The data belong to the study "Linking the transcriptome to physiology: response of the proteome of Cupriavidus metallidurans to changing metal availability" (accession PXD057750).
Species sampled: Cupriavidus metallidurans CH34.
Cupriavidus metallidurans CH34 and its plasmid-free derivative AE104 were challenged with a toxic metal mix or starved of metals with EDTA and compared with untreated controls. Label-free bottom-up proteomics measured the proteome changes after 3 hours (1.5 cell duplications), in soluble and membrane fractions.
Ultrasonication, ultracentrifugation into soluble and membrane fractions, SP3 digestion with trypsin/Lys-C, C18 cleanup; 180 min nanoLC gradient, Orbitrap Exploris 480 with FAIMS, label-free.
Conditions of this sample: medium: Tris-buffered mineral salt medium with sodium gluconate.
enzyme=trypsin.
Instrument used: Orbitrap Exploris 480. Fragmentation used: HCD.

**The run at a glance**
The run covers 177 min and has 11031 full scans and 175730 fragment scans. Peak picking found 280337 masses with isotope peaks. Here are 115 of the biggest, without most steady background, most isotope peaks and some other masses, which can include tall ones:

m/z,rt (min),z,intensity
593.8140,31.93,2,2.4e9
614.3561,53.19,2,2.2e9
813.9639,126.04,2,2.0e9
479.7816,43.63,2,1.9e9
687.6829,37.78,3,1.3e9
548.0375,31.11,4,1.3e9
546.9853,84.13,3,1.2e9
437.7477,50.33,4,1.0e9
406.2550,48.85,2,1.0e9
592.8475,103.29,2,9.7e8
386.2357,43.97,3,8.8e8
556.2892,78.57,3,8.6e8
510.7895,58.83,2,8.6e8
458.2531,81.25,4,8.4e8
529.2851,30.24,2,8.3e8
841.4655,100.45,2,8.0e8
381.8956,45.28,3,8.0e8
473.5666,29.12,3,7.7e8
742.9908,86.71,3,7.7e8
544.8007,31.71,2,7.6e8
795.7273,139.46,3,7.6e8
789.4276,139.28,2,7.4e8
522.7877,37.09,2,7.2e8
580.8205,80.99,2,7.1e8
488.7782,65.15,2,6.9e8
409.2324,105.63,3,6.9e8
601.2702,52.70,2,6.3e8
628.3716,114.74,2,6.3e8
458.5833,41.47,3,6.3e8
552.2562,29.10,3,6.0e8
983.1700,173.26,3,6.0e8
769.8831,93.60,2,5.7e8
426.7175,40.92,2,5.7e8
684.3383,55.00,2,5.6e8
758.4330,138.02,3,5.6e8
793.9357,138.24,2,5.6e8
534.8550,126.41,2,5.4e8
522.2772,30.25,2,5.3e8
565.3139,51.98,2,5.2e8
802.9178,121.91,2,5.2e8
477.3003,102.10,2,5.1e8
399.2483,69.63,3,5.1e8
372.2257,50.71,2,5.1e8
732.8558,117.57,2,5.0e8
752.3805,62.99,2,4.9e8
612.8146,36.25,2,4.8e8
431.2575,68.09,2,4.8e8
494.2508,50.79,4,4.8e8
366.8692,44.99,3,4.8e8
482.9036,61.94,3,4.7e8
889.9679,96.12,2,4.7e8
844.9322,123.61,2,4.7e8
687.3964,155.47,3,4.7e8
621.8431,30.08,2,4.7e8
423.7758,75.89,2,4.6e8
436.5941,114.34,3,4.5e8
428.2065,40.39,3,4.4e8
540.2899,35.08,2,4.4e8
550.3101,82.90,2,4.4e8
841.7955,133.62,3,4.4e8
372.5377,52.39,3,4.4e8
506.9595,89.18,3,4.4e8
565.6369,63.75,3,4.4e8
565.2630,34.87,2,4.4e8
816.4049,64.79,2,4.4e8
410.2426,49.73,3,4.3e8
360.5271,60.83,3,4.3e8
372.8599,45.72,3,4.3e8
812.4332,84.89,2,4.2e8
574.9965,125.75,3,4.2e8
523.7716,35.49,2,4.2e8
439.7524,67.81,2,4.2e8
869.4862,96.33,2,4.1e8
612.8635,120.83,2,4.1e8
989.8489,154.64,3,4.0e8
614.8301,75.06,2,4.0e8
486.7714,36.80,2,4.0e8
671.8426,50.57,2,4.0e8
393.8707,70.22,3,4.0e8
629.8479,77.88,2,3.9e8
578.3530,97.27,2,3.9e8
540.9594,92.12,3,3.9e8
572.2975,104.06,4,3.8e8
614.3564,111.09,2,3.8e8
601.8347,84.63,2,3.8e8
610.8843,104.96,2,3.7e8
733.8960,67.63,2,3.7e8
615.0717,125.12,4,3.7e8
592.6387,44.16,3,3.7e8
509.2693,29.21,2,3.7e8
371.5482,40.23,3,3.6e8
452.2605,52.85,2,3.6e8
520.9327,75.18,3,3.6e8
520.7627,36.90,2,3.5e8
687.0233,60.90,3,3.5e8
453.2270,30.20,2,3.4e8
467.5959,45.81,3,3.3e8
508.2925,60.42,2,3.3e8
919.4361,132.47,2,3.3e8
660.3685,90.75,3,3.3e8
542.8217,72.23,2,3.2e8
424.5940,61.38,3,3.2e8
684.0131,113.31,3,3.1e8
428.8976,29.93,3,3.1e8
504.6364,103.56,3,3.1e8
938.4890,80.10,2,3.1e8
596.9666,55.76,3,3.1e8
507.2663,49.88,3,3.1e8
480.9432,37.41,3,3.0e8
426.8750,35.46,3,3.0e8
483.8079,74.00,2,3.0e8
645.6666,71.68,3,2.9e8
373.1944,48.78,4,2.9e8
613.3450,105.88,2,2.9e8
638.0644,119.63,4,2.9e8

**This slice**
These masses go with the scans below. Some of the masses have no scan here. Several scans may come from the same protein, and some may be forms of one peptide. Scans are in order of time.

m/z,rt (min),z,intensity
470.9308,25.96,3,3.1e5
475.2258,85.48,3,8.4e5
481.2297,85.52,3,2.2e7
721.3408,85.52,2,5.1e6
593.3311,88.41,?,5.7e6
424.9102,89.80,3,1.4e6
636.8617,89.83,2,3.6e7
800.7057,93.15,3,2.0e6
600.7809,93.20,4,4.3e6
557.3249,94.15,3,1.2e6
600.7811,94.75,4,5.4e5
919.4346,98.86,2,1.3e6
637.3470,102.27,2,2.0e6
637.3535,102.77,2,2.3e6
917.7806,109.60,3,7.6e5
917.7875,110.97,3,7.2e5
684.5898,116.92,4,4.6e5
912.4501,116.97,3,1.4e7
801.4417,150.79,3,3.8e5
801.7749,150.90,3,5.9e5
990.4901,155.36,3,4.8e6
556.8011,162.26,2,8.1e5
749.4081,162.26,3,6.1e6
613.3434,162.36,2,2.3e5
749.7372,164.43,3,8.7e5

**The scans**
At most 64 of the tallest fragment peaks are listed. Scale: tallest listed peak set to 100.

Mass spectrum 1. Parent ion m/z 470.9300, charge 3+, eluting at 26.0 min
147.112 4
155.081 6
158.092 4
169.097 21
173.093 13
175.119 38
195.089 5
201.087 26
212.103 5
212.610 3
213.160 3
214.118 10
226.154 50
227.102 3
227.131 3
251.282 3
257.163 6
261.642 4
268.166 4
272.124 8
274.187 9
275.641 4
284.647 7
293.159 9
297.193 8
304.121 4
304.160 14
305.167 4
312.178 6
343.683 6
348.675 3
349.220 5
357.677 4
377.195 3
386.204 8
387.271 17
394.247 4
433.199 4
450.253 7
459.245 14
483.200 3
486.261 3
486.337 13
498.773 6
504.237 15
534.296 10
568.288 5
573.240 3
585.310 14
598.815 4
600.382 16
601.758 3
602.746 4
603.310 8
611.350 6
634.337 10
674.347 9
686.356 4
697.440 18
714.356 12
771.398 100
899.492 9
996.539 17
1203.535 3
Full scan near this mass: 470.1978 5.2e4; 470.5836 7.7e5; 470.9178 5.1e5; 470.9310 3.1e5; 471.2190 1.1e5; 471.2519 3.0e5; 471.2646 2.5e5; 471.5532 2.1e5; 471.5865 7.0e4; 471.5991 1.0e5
Peak identities:
158.092: y1-NH3
175.119: y1
227.131: b4-NH3++
257.163: y2-NH3
274.187: y2
284.647: b5-NH3++
293.159: b5++
348.675: b6-H2O++
349.220: y6++
357.677: b6++
387.271: y3
486.337: y4
568.288: b5-NH3
585.310: b5
600.382: y5
686.356: a6
697.440: y6
714.356: b6
Proposed sequence: KRGQDEPNVIVR [0.99]
Protein: Guanylate kinase (gmk, Q1LQ34)
Probably mixed in: AAAEAPKPAVAEER (3+), giving b3 214.118, y2 304.160, y4 504.237, y5 603.310, y6 674.347, y7 771.398, y8 899.492, y9 996.539

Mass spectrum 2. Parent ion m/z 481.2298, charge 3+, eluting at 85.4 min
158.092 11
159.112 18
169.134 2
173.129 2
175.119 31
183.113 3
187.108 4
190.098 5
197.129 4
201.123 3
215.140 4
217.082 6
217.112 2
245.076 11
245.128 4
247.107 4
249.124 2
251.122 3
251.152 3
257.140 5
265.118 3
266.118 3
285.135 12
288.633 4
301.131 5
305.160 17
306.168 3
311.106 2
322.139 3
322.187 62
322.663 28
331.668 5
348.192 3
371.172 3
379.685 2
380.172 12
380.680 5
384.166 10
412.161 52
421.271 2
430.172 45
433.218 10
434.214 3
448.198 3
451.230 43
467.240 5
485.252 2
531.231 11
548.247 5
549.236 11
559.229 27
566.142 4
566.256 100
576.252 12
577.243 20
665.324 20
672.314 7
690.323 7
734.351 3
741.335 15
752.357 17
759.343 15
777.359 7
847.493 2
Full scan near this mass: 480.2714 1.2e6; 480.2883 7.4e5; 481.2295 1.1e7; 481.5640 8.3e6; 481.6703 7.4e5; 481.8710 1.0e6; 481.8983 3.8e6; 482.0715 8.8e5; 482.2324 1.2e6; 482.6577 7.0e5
Peak identities:
158.092: y1-NH3
159.112: int. SV-CO
173.129: int. IS-CO
175.119: y1
183.113: int. IS-H2O
187.108: int. SV
201.123: int. IS
217.082: int. DE-CO
217.112: y3-H2O++
245.076: int. DE
257.140: int. HF-CO
265.118: a2
285.135: int. HF
301.131: int. YH
305.160: y2-NH3
322.187: y2
348.192: int. FIS
380.172: b6-H2O++
412.161: b3-H2O
430.172: b3
433.218: y3-H2O
448.198: int. YHF
451.230: y3
485.252: int. HFIS
548.247: y4-H2O
559.229: b4-H2O
566.256: y4
577.243: b4
665.324: y5
672.314: b5-H2O
690.323: b5
734.351: y6-H2O
752.357: y6
759.343: b6-H2O
777.359: b6
Proposed sequence: EYHFISVDEFR [0.99]
Protein: Guanylate kinase (gmk, Q1LQ34)

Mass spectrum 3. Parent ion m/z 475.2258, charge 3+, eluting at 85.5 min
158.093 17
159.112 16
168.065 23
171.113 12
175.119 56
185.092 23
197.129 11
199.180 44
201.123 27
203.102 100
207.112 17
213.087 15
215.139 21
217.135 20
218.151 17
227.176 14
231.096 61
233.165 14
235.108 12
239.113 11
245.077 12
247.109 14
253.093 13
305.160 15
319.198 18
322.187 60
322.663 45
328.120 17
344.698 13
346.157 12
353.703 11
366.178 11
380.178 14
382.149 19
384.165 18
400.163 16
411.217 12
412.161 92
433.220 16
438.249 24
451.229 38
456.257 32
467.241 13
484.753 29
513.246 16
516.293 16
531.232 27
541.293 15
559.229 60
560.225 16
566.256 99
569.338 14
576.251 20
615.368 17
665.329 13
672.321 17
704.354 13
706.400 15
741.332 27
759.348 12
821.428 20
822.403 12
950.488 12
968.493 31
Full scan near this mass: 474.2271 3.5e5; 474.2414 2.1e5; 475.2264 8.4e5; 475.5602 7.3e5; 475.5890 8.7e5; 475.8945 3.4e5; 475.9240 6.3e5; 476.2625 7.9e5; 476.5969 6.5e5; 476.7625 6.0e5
Relative to scan 2, this peptide measures about 18.01 Da lighter. Shared peaks include scan 2's y1, y2, y3, y4 and y5. Moved by the same mass: that scan's b3 to 412.161, b4 to 559.229, b5 to 672.321, b6 to 759.348.
Peak identities:
158.093: y1-NH3
175.119: y1
247.109: a2
305.160: y2-NH3
322.187: y2
380.178: b6++
384.165: a3
412.161: b3
433.220: y7++
451.229: y3
531.232: a4
559.229: b4
566.256: y4
665.329: y5
672.321: b5
741.332: b6-H2O
759.348: b6
Proposed sequence: (pyro)-EYHFISVDEFR [0.55]
Protein: Guanylate kinase (gmk, Q1LQ34), if the peptide is right

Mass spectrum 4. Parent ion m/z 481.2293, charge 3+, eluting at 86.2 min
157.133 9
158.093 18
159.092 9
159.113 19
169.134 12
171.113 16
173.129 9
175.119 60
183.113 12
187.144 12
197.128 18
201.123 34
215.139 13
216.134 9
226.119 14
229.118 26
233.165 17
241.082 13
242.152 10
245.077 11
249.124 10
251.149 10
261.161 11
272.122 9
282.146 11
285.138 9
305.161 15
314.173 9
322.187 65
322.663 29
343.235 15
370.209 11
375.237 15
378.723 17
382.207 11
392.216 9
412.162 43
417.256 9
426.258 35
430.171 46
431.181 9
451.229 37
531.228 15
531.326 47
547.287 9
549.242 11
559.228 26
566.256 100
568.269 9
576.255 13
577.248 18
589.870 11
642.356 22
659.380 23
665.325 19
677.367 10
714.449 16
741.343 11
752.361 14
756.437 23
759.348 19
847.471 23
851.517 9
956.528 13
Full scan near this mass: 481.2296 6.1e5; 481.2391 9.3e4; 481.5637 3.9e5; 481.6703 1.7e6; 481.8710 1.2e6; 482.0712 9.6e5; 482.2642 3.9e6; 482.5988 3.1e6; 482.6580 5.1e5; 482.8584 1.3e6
The same precursor as scan 2. The peaks in common include that scan's b3, y1, y2, y3, y4, y5 and y6.
Peak identities:
158.093: y1-NH3
175.119: y1
226.119: y3++
305.161: y2-NH3
322.187: y2
412.162: b3-H2O
430.171: b3
451.229: y3
559.228: b4-H2O
566.256: y4
665.325: y5
752.361: y6
759.348: b6-H2O
Proposed sequence: EYHFISVDEFR [0.99]
Protein: Guanylate kinase (gmk, Q1LQ34)

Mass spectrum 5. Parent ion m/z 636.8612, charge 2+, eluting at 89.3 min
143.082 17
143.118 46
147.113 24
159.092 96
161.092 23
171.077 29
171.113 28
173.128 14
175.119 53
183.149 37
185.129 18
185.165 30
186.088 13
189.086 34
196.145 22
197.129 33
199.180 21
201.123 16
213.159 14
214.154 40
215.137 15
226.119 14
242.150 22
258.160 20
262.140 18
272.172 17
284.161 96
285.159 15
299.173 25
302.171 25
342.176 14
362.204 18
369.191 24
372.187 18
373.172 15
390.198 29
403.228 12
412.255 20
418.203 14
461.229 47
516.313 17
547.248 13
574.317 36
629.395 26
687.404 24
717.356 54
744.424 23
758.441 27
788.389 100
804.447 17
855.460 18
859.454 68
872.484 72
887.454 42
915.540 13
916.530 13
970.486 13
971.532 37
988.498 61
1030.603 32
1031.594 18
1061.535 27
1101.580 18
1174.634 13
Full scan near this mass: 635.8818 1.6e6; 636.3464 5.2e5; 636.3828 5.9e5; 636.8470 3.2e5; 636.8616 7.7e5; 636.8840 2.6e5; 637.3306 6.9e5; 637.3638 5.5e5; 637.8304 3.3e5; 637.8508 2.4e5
Peak identities:
147.113: y1
161.092: a2
171.077: b2-H2O
189.086: b2
262.140: y2
284.161: b3-H2O
299.173: int. NAL
302.171: b3
372.187: y3-H2O
373.172: y3-NH3
390.198: y3
412.255: int. NALL
574.317: y5
687.404: y6
758.441: y7
855.460: y8-NH3
872.484: y8
Proposed sequence: STLVNALLAQDK [0.99]
Protein: Guanylate kinase (gmk, Q1LQ34)
Probably mixed in: LSWVAGLEGADR (2+), giving y1 175.119, b2 201.123, y4 418.203, y5 547.248, y7 717.356, y8 788.389, y9 887.454

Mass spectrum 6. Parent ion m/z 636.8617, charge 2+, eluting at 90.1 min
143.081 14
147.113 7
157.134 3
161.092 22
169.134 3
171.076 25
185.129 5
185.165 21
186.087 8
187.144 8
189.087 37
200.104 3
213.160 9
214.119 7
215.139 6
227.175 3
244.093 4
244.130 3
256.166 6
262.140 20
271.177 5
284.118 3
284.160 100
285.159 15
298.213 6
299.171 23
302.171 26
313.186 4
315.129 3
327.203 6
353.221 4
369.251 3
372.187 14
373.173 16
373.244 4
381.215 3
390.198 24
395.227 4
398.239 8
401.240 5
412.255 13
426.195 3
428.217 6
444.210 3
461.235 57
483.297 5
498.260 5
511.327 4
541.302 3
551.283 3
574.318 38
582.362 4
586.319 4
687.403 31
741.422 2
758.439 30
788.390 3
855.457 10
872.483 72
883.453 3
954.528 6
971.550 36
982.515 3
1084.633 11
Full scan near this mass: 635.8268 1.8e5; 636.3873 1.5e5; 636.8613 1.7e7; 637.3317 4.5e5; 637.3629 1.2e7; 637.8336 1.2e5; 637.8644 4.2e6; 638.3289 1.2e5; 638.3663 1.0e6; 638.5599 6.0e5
The same precursor as scan 5. The peaks in common include that scan's b3, y1, y2, y3, y5, y6, y7 and y8.
Peak identities:
147.113: y1
157.134: int. AL-CO
161.092: a2
171.076: b2-H2O
185.129: int. AL
185.165: int. LV-CO
186.087: int. NA
187.144: int. TL-CO
189.087: b2
200.104: int. AQ
213.160: int. LV
214.119: int. VN
215.139: int. TL
227.175: int. LL
244.093: int. QD
244.130: y2-H2O
262.140: y2
284.160: b3-H2O
298.213: int. ALL
299.171: int. NAL
302.171: b3
313.186: int. LAQ
315.129: int. AQD
327.203: int. LVN
369.251: int. ALLA
372.187: y3-H2O
373.173: y3-NH3
373.244: a4
390.198: y3
398.239: int. LVNA
401.240: b4
412.255: int. NALL
428.217: int. LAQD
444.210: y4-NH3
461.235: y4
498.260: b5-NH3
574.318: y5
586.319: b6
687.403: y6
758.439: y7
855.457: y8-NH3
872.483: y8
954.528: y9-NH3
971.550: y9
1084.633: y10
Proposed sequence: STLVNALLAQDK [0.99]
Protein: Guanylate kinase (gmk, Q1LQ34)

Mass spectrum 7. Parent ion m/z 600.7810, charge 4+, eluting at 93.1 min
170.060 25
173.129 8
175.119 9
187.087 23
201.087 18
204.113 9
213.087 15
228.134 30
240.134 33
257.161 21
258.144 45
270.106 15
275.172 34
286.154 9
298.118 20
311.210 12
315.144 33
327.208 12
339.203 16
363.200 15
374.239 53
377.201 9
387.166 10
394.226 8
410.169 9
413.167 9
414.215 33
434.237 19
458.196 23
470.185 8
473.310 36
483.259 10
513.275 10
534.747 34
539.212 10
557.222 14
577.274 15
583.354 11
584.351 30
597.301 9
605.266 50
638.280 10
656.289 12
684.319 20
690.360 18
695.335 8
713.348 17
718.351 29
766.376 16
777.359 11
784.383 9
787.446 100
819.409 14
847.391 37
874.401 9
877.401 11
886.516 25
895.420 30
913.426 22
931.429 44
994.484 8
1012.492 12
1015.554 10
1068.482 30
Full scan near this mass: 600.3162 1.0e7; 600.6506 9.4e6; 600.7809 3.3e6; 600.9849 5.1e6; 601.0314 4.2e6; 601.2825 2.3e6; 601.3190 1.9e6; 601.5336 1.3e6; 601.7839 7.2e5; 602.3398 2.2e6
Peak identities:
175.119: y1
363.200: y3
387.166: int. EWA
434.237: y4
458.196: b4
534.747: y9++
577.274: a5
597.301: y5
605.266: b5
656.289: b16+++
684.319: y12++
690.360: a6
718.351: b6
777.359: y13++
847.391: b7
874.401: y7
913.426: y8-H2O
931.429: y8
1068.482: y9
Proposed sequence: DRGEFLEWAEVHGNYYATSR [0.99]
Protein: Guanylate kinase (gmk, Q1LQ34)

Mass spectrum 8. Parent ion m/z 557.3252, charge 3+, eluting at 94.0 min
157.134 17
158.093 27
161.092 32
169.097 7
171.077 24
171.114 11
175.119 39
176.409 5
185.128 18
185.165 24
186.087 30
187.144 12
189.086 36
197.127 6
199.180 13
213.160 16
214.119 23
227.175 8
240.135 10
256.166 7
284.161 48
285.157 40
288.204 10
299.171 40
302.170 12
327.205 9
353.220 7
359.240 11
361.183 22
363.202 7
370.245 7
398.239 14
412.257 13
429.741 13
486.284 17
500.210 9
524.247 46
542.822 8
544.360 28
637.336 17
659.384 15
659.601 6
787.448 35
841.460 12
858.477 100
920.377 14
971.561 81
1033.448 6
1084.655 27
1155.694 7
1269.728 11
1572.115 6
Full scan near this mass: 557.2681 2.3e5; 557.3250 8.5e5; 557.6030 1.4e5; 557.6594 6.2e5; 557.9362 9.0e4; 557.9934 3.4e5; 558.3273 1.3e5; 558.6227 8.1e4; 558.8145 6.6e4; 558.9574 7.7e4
Against scan 6, the neutral mass is about 397.24 Da heavier. The peaks in common include scan 6's b2 and b3. Shifted by that mass: scan 6's y1 to 544.360 (y4 here), y2 to 659.384 (y5 here), y3 to 787.448 (y6 here), y4 to 858.477 (y7 here), y5 to 971.561 (y8 here).
Peak identities:
157.134: int. AL-CO
158.093: y1-NH3
161.092: a2
171.077: b2-H2O
175.119: y1
185.128: int. AL
185.165: int. LV-CO
186.087: int. NA
189.086: b2
199.180: int. LL-CO
213.160: int. LV
214.119: int. VN
227.175: int. LL
284.161: b3-H2O
285.157: int. VNA
288.204: y2
299.171: int. NAL
302.170: b3
327.205: int. LVN
359.240: y3
370.245: int. K(cam)AI
398.239: int. LVNA
412.257: int. NALL
429.741: y7++
486.284: y8++
542.822: y9++
544.360: y4
659.384: y5
787.448: y6
841.460: y7-NH3
858.477: y7
971.561: y8
1084.655: y9
1155.694: y10
1269.728: y11
Proposed sequence: STLVNALLAQDK(cam)AIR [0.90]
Protein: Guanylate kinase (gmk, Q1LQ34)

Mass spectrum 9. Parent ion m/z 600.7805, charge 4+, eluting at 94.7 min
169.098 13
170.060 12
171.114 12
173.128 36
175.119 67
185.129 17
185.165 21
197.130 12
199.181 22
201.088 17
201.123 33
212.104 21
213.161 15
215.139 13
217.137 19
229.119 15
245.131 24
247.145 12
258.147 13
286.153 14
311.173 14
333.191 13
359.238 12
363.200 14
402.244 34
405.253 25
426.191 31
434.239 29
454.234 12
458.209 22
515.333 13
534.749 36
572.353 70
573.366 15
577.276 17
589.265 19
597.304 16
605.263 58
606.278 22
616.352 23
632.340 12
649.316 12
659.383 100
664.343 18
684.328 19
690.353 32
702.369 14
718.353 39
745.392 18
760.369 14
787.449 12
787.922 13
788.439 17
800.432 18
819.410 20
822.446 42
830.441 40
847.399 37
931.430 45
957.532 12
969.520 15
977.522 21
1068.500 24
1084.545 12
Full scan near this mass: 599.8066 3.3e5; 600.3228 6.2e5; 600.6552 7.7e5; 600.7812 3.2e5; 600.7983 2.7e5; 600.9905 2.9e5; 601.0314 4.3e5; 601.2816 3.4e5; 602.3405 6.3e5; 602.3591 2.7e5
The same precursor as scan 7, but 2 min later. Shared peaks include scan 7's y1, y3, y4, y5, y8, y9, y9++ and y12++.
Peak identities:
175.119: y1
363.200: y3
434.239: y4
458.209: b4
534.749: y9++
577.276: a5
597.304: y5
605.263: b5
684.328: y12++
718.353: b6
760.369: y6
819.410: a7
847.399: b7
931.430: y8
1068.500: y9
Proposed sequence: DRGEFLEWAEVHGNYYATSR [0.99]
Protein: Guanylate kinase (gmk, Q1LQ34)

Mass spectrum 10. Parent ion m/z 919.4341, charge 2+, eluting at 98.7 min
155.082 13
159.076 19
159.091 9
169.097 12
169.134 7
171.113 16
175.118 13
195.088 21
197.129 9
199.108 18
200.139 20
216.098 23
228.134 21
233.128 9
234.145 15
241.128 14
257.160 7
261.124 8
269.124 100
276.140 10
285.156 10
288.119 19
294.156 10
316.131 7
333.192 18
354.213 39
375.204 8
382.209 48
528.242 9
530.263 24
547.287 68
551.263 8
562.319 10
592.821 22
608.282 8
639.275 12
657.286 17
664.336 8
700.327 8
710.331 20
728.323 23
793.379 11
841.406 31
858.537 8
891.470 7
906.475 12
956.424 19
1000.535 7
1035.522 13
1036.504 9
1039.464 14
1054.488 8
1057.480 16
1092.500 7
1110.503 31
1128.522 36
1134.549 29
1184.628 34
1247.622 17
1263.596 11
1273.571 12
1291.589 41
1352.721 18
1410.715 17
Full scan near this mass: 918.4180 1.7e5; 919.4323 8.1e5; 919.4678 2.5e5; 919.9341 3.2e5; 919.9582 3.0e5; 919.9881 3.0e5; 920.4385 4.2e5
Peak identities:
269.124: int. PGN
285.156: int. GNL
288.119: int. DTA
375.204: y3-H2O
382.209: int. PGNL
530.263: y5-NH3
547.287: y5
639.275: b6-H2O
657.286: b6
700.327: a7
728.323: b7
841.406: b8
956.424: b9
1039.464: b10-H2O
1057.480: b10
1110.503: b11-H2O
1128.522: b11
1263.596: a12
1273.571: b12-H2O
1291.589: b12
Proposed sequence: SETTHTAIDTAYPGNLF [0.90]
Protein: Guanylate kinase (gmk, Q1LQ34)

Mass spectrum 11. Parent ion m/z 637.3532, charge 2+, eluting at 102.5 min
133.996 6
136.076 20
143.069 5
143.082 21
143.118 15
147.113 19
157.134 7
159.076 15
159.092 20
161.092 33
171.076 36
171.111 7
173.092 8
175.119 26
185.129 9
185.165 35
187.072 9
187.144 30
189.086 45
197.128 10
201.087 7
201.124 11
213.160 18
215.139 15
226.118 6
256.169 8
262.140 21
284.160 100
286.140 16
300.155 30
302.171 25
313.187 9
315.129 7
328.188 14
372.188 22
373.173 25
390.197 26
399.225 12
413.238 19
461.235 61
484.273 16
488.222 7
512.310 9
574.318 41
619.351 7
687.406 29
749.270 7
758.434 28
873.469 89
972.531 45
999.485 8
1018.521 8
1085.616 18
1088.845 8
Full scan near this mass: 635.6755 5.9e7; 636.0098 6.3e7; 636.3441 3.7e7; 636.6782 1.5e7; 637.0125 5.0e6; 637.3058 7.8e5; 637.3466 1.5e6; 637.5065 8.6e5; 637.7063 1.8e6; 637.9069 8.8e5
Relative to scan 6, this peptide measures about 0.98 Da heavier. The peaks in common include scan 6's b3, y1, y2, y3, y4, y5, y6 and y7. Shifted by that mass: scan 6's y8 to 873.469, y9 to 972.531, y10 to 1085.616.
Peak identities:
147.113: y1
157.134: int. AL-CO
159.076: int. N(deam)A-CO
161.092: a2
171.076: b2-H2O
185.129: int. AL
185.165: int. LV-CO
187.072: int. N(deam)A
187.144: int. TL-CO
189.086: b2
197.128: int. TL-H2O
213.160: int. LV
215.139: int. TL
262.140: y2
284.160: b3-H2O
286.140: int. VN(deam)A
300.155: int. N(deam)AL
302.171: b3
313.187: int. LAQ
315.129: int. AQD
328.188: int. LVN(deam)
372.188: y3-H2O
373.173: y3-NH3
390.197: y3
399.225: int. LVN(deam)A
413.238: int. N(deam)ALL
461.235: y4
574.318: y5
687.406: y6
758.434: y7
873.469: y8
972.531: y9
1085.616: y10
Proposed sequence: STLVN(deam)ALLAQDK [0.99]
Protein: Guanylate kinase (gmk, Q1LQ34)

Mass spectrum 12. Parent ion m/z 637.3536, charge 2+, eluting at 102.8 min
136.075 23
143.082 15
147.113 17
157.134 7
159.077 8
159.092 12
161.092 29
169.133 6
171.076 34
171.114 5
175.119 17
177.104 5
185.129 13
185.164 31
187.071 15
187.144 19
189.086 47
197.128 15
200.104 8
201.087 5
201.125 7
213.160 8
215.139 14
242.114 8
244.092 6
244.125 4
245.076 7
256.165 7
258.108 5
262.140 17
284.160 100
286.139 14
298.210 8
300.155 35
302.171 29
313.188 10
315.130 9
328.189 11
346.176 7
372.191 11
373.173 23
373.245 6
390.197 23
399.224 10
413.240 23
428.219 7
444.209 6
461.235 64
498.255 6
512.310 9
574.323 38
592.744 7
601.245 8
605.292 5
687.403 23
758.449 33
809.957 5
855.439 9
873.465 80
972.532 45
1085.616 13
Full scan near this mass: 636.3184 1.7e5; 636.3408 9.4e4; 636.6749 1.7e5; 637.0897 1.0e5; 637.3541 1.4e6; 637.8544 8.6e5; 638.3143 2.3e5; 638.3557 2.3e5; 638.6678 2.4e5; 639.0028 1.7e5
Same precursor as scan 11 and at about the same time. The peaks in common include that scan's y3, y4, y5, y6, y7, y8, y9 and y10.
Peak identities:
147.113: y1
157.134: int. AL-CO
159.077: int. N(deam)A-CO
161.092: a2
171.076: b2-H2O
185.129: int. AL
185.164: int. LV-CO
187.071: int. N(deam)A
187.144: int. TL-CO
189.086: b2
197.128: int. TL-H2O
200.104: int. AQ
213.160: int. LV
215.139: int. TL
244.092: int. QD
244.125: y2-H2O
262.140: y2
284.160: b3-H2O
286.139: int. VN(deam)A
298.210: int. ALL
300.155: int. N(deam)AL
302.171: b3
313.188: int. LAQ
315.130: int. AQD
372.191: y3-H2O
373.173: y3-NH3
390.197: y3
399.224: int. LVN(deam)A
413.240: int. N(deam)ALL
444.209: y4-NH3
461.235: y4
498.255: b5-H2O
574.323: y5
687.403: y6
758.449: y7
873.465: y8
972.532: y9
1085.616: y10
Proposed sequence: STLVN(deam)ALLAQDK [0.99]
Protein: Guanylate kinase (gmk, Q1LQ34)

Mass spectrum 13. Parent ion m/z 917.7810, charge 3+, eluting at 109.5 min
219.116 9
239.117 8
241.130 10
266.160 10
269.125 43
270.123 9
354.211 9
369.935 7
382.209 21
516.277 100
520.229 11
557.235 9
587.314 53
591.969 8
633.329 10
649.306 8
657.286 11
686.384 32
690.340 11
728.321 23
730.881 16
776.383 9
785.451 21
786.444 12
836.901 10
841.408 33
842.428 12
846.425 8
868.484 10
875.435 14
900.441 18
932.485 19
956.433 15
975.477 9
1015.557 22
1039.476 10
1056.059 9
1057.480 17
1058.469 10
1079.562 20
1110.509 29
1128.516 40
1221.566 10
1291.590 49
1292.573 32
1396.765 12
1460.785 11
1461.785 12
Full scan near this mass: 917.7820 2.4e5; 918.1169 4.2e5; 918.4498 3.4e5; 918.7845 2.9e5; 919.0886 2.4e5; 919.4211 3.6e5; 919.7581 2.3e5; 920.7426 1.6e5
Against scan 10, this peptide measures about 913.47 Da heavier. Shared peaks include scan 10's b6, b7, b8, b9, b10, b11 and b12.
Peak identities:
269.125: int. PGN
382.209: int. PGNL
516.277: y6
587.314: y7
657.286: b6
686.384: y8
728.321: b7
730.881: y15++
785.451: y9
836.901: b16++
841.408: b8
868.484: y10-CH4SO
932.485: y10
956.433: b9
1015.557: y11-CH4SO
1039.476: b10-H2O
1057.480: b10
1079.562: y11
1110.509: b11-H2O
1128.516: b11
1291.590: b12
1396.765: y15-CH4SO
Proposed sequence: SETTHTAIDTAYPGNLFM(ox)VVAPSGAGK [0.99]
Protein: Guanylate kinase (gmk, Q1LQ34)

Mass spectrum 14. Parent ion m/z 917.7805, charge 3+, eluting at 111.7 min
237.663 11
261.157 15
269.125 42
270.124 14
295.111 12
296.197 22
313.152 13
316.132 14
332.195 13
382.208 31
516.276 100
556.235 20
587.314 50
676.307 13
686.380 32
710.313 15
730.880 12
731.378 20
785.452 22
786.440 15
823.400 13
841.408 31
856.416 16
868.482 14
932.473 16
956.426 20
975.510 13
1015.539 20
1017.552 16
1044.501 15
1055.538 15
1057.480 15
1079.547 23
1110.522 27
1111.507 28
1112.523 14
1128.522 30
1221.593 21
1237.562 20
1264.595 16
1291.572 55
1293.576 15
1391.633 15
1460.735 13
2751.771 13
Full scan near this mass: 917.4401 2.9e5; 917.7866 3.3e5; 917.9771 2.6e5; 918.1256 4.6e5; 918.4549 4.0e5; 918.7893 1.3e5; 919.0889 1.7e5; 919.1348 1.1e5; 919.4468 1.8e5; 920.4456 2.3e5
Same precursor as scan 13, but 2 min later. The peaks in common include that scan's b12, y6, y7, y8, y9, y10, y11 and y15++.
Peak identities:
261.157: int. LF
269.125: int. PGN
295.111: int. FM(ox)
313.152: int. APSG
332.195: y4
382.208: int. PGNL
516.276: y6
556.235: b5
587.314: y7
676.307: int. PGNLFM(ox)
686.380: y8
710.313: b7-H2O
730.880: y15++
731.378: y15++ isotope
785.452: y9
823.400: b8-H2O
841.408: b8
868.482: y10-CH4SO
932.473: y10
956.426: b9
1057.480: b10
1079.547: y11
1110.522: b11-H2O
1128.522: b11
1291.572: b12
1460.735: y15
Proposed sequence: SETTHTAIDTAYPGNLFM(ox)VVAPSGAGK [0.99]
Protein: Guanylate kinase (gmk, Q1LQ34)

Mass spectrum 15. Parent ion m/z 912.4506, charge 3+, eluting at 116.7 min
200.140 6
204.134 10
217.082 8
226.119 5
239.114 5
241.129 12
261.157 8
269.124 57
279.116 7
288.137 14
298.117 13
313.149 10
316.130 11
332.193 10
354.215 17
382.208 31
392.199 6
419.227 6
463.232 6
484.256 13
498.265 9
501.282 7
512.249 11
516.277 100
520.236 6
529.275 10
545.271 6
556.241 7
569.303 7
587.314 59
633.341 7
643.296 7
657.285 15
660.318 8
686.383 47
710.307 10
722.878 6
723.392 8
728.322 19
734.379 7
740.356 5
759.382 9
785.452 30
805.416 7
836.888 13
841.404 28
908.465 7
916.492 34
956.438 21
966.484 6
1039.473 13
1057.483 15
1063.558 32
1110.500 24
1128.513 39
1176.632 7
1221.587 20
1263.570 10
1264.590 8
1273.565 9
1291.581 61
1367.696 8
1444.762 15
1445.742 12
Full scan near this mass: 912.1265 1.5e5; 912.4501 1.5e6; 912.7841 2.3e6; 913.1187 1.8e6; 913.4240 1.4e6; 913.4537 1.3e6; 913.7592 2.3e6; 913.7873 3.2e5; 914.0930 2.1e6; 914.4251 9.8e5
Compared with scan 14, the neutral mass is about 15.99 Da lighter. The peaks in common include scan 14's b10, b11, b12, y4, y6, y7, y8 and y9. Shifted by that mass, divided by the ion's charge: scan 14's y10 to 916.492, y11 to 1063.558, y15 to 1444.762, y15++ to 722.878.
Peak identities:
204.134: y2
217.082: b2
239.114: int. TH
269.124: int. PGN
279.116: int. FM
313.149: int. APSG
332.193: y4
382.208: int. PGNL
392.199: int. LFM
419.227: y5
498.265: y6-H2O
516.277: y6
520.236: b10-H2O++
529.275: int. PGNLF
556.241: b5
569.303: y7-H2O
587.314: y7
657.285: b6
660.318: int. PGNLFM
686.383: y8
710.307: b7-H2O
722.878: y15++
728.322: b7
785.452: y9
836.888: b16++
841.404: b8
916.492: y10
956.438: b9
1039.473: b10-H2O
1057.483: b10
1063.558: y11
1110.500: b11-H2O
1128.513: b11
1273.565: b12-H2O
1291.581: b12
1444.762: y15
Proposed sequence: SETTHTAIDTAYPGNLFMVVAPSGAGK [0.99]
Protein: Guanylate kinase (gmk, Q1LQ34)

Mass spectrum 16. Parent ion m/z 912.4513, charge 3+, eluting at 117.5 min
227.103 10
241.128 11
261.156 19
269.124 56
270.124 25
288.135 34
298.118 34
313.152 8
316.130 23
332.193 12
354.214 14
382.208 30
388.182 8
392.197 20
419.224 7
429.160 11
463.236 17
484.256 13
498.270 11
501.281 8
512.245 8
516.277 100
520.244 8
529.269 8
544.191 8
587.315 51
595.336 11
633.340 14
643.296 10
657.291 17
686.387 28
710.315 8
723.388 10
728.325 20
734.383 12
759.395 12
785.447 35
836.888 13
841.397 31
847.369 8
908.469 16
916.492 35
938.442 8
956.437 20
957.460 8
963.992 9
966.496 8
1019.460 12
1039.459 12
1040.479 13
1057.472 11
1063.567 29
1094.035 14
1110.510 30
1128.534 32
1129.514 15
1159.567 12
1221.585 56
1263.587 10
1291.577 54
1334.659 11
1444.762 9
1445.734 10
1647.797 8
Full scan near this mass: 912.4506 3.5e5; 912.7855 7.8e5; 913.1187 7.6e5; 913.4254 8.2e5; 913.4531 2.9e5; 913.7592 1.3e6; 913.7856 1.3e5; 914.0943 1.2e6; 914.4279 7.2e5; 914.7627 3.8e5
The same precursor as scan 15. Recurring here: that scan's y5, y6, y7, y8, y9, y10, y11 and y15.
Peak identities:
269.124: int. PGN
313.152: int. APSG
332.193: y4
382.208: int. PGNL
392.197: int. LFM
419.224: y5
498.270: y6-H2O
516.277: y6
520.244: b10-H2O++
587.315: y7
657.291: b6
686.387: y8
710.315: b7-H2O
728.325: b7
785.447: y9
836.888: b16++
841.397: b8
916.492: y10
956.437: b9
1039.459: b10-H2O
1057.472: b10
1063.567: y11
1110.510: b11-H2O
1128.534: b11
1263.587: a12
1291.577: b12
1444.762: y15
Proposed sequence: SETTHTAIDTAYPGNLFMVVAPSGAGK [0.98]
Protein: Guanylate kinase (gmk, Q1LQ34)

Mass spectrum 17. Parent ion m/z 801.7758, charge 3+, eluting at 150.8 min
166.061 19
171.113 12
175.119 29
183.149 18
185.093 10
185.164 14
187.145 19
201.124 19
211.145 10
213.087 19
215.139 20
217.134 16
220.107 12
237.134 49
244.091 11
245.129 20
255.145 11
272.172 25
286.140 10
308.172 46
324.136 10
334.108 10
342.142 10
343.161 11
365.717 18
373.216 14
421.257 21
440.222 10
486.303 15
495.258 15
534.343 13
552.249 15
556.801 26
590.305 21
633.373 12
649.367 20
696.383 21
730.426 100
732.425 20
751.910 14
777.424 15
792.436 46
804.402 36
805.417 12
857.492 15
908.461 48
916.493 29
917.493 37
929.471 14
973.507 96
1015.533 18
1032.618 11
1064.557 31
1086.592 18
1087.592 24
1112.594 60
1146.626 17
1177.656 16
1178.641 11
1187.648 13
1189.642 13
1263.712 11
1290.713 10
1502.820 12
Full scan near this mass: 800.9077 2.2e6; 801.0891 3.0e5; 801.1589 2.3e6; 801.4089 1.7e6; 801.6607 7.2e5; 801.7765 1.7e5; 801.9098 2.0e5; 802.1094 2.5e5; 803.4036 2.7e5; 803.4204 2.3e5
Peak identities:
175.119: y1
556.801: y10++
777.424: b14-H2O++
804.402: b7
917.493: b8
1015.533: y9
1064.557: b9
1112.594: y10
1177.656: b10
1290.713: b11
Proposed sequence: RFSNAVEIFILPPSLTALEER with an M+1 precursor [0.85]
Protein: Guanylate kinase (gmk, Q1LQ34)

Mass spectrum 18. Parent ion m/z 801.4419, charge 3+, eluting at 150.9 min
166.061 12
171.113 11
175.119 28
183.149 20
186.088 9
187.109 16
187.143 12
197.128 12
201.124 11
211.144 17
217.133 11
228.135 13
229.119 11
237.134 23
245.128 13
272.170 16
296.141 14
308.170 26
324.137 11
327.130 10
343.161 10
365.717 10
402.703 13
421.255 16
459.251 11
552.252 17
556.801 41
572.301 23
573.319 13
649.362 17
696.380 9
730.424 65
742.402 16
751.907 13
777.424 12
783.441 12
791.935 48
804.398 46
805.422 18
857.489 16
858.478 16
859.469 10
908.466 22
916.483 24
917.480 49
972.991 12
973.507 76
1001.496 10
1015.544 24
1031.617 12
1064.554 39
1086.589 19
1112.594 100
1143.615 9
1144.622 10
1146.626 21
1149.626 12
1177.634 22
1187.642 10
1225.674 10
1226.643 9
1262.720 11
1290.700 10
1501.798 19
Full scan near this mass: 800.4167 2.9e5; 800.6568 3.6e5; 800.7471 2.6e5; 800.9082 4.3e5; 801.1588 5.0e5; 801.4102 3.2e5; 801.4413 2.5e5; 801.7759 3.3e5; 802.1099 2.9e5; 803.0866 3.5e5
Peak identities:
175.119: y1
402.703: b7++
459.251: b8++
556.801: y10++
777.424: b14-H2O++
804.398: b7
917.480: b8
1015.544: y9
1064.554: b9
1112.594: y10
1177.634: b10
1225.674: y11
1262.720: a11
1290.700: b11
Proposed sequence: RFSNAVEIFILPPSLTALEER [0.90]
Protein: Guanylate kinase (gmk, Q1LQ34)

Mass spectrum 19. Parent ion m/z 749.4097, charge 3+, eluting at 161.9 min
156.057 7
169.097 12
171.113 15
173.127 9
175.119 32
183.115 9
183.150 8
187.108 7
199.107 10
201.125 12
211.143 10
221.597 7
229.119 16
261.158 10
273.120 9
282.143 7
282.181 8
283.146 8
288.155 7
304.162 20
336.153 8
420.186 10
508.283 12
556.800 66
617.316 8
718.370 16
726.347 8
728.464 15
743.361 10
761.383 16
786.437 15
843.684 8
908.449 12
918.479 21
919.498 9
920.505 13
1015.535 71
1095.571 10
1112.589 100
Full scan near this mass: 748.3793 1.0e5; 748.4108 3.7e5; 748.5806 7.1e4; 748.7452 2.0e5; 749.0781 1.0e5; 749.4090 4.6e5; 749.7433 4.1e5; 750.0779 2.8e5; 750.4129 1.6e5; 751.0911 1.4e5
Against scan 18, the neutral mass is about 156.10 Da lighter. Shared peaks include that scan's y1, y9, y10 and y10++. Moved by the same mass: that scan's b8 to 761.383 (b7 here), b9 to 908.449 (b8 here).
Peak identities:
171.113: int. AV
173.127: int. SL-CO
175.119: y1
183.150: int. LP-CO
201.125: int. SL
211.143: int. LP
229.119: int. VE
261.158: int. IF
273.120: int. SNA
282.143: int. PPS
304.162: y2
420.186: b4
556.800: y10++
617.316: y5
718.370: y6
743.361: b7-H2O
761.383: b7
908.449: b8
918.479: y8
1015.535: y9
1095.571: y10-NH3
1112.589: y10
Proposed sequence: FSNAVEIFILPPSLTALEER [0.99]
Protein: Guanylate kinase (gmk, Q1LQ34)

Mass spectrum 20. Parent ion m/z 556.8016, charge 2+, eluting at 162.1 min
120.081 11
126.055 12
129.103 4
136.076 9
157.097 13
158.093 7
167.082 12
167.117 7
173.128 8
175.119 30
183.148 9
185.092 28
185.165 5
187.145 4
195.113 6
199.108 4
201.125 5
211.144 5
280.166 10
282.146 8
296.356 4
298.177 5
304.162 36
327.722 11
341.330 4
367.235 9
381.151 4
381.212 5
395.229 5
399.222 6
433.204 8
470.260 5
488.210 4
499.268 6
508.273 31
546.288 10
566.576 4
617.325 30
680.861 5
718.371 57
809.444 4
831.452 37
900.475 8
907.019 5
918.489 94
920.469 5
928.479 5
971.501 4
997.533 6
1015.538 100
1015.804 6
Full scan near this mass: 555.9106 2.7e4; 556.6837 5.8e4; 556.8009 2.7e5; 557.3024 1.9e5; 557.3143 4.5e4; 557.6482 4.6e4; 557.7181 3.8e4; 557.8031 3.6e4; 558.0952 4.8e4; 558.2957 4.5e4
Relative to scan 19, the neutral mass is about 1133.62 Da lighter. The two peak together, so the shorter may have broken off the longer in the ion source. Recurring here: scan 19's y1, y2, y5, y6, y8 and y9.
Peak identities:
157.097: int. PS-CO
158.093: y1-NH3
167.082: int. PS-H2O
167.117: a2
173.128: int. SL-CO
175.119: y1
185.092: int. PS
195.113: b2
201.125: int. SL
280.166: int. PSL-H2O
282.146: b3
298.177: int. PSL
304.162: y2
367.235: a4
395.229: b4
399.222: int. PSLT
433.204: y3
470.260: int. PSLTA
499.268: y9-H2O++
508.273: y9++
546.288: y4
617.325: y5
718.371: y6
809.444: b8
831.452: y7
900.475: y8-H2O
918.489: y8
920.469: b9-H2O
997.533: y9-H2O
1015.538: y9
Proposed sequence: PPSLTALEER [0.99]
Protein: Guanylate kinase (gmk, Q1LQ34)

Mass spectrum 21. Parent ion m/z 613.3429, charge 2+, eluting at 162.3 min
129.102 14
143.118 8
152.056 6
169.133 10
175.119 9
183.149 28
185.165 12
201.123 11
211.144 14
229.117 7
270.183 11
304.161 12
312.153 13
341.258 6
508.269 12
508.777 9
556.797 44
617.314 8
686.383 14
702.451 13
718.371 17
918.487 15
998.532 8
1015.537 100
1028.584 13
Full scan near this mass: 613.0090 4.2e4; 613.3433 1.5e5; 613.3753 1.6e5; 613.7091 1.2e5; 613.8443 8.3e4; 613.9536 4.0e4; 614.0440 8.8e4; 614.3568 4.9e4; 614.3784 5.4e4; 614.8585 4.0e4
Compared with scan 20, this peptide measures about 113.08 Da heavier. Recurring here: scan 20's y1, y2, y6, y8, y9 and y9++.
Peak identities:
175.119: y1
183.149: a2
201.123: int. SL
211.144: b2
304.161: y2
508.269: y9++
556.797: y10++
718.371: y6
918.487: y8
1015.537: y9
Proposed sequence: LPPSLTALEER [0.99]
Protein: Guanylate kinase (gmk, Q1LQ34)

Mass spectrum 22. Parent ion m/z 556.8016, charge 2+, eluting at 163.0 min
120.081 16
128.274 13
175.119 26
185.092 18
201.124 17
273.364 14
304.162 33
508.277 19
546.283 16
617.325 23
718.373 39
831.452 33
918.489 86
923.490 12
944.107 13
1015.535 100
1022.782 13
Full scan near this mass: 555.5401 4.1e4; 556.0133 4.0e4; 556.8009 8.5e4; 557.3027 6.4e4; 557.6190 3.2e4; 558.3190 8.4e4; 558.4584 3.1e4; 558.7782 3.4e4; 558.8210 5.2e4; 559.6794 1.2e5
Same precursor as scan 20. Recurring here: scan 20's y2, y4, y5, y6, y7, y8, y9 and y9++.
Peak identities:
175.119: y1
185.092: int. PS
201.124: int. SL
304.162: y2
508.277: y9++
546.283: y4
617.325: y5
718.373: y6
831.452: y7
918.489: y8
1015.535: y9
Proposed sequence: PPSLTALEER [0.99]
Protein: Guanylate kinase (gmk, Q1LQ34)

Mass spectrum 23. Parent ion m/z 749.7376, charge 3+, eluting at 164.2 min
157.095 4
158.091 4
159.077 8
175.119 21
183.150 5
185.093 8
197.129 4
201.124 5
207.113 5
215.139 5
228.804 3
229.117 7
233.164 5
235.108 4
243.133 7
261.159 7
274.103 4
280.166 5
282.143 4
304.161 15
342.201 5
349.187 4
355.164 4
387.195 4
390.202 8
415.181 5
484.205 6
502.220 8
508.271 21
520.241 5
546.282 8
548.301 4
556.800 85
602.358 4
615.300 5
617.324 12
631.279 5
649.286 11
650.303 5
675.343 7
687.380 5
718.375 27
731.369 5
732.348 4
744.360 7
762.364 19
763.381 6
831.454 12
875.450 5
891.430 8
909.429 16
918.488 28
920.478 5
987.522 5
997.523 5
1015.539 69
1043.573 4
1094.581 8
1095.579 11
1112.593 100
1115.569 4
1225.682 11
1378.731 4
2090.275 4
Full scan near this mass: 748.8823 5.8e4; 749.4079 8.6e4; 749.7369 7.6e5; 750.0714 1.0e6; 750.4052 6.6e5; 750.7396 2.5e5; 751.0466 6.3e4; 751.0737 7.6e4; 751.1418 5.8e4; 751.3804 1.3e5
Relative to scan 19, the neutral mass is about 0.98 Da heavier. Recurring here: that scan's y1, y2, y5, y6, y8, y9, y10 and y10++. Shifted by that mass: that scan's b7 to 762.364, b8 to 909.429.
Peak identities:
157.095: int. PS-CO
158.091: y1-NH3
175.119: y1
185.093: int. PS
197.129: int. LT-H2O
201.124: int. SL
207.113: a2
215.139: int. LT
229.117: int. VE
233.164: int. IF-CO
235.108: b2
243.133: int. EI
261.159: int. IF
274.103: int. SN(deam)A
282.143: int. PPS
304.161: y2
342.201: int. VEI
390.202: int. EIF
415.181: int. N(deam)AVE
508.271: y9++
520.241: b5
546.282: y4
556.800: y10++
617.324: y5
631.279: b6-H2O
649.286: b6
718.375: y6
744.360: b7-H2O
762.364: b7
831.454: y7
891.430: b8-H2O
909.429: b8
918.488: y8
997.523: y9-H2O
1015.539: y9
1094.581: y10-H2O
1095.579: y10-NH3
1112.593: y10
1225.682: y11
Proposed sequence: FSN(deam)AVEIFILPPSLTALEER [0.95]
Protein: Guanylate kinase (gmk, Q1LQ34)

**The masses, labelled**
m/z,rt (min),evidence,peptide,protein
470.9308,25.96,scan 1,KRGQDEPNVIVR,gmk
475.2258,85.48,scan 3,(pyro)-EYHFISVDEFR (uncertain),"gmk, if the peptide is right"
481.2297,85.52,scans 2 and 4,EYHFISVDEFR,gmk
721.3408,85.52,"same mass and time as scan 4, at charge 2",EYHFISVDEFR,gmk
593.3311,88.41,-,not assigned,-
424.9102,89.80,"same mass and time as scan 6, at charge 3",STLVNALLAQDK,gmk
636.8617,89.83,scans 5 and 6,STLVNALLAQDK,gmk
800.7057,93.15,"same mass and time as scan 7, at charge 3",DRGEFLEWAEVHGNYYATSR,gmk
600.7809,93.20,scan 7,DRGEFLEWAEVHGNYYATSR,gmk
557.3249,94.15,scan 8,STLVNALLAQDK(cam)AIR,gmk
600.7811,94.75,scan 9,DRGEFLEWAEVHGNYYATSR,gmk
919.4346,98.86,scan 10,SETTHTAIDTAYPGNLF,gmk
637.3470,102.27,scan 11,STLVN(deam)ALLAQDK,gmk
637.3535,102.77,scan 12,STLVN(deam)ALLAQDK,gmk
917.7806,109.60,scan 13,SETTHTAIDTAYPGNLFM(ox)VVAPSGAGK,gmk
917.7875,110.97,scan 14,SETTHTAIDTAYPGNLFM(ox)VVAPSGAGK,gmk
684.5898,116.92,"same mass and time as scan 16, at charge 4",SETTHTAIDTAYPGNLFMVVAPSGAGK,gmk
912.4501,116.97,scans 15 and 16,SETTHTAIDTAYPGNLFMVVAPSGAGK,gmk
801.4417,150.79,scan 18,RFSNAVEIFILPPSLTALEER,gmk
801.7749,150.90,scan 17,RFSNAVEIFILPPSLTALEER with an M+1 precursor,gmk
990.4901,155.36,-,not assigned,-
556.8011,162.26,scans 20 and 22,PPSLTALEER,gmk
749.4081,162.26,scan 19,FSNAVEIFILPPSLTALEER,gmk
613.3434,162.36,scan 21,LPPSLTALEER,gmk
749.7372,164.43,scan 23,FSN(deam)AVEIFILPPSLTALEER,gmk

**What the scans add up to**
- Scans 1, 2, 4, 5, 6, 7, 8, 9, 10, 11, 12, 13, 14, 15, 16, 17, 18, 19, 20, 21, 22 and 23: 11 peptides of Guanylate kinase (gmk, Q1LQ34). These scans cover residues 2-43, 62-72, 76-95, 123-143 and 146-157 of its 216 residues. Scan 3 may belong here too.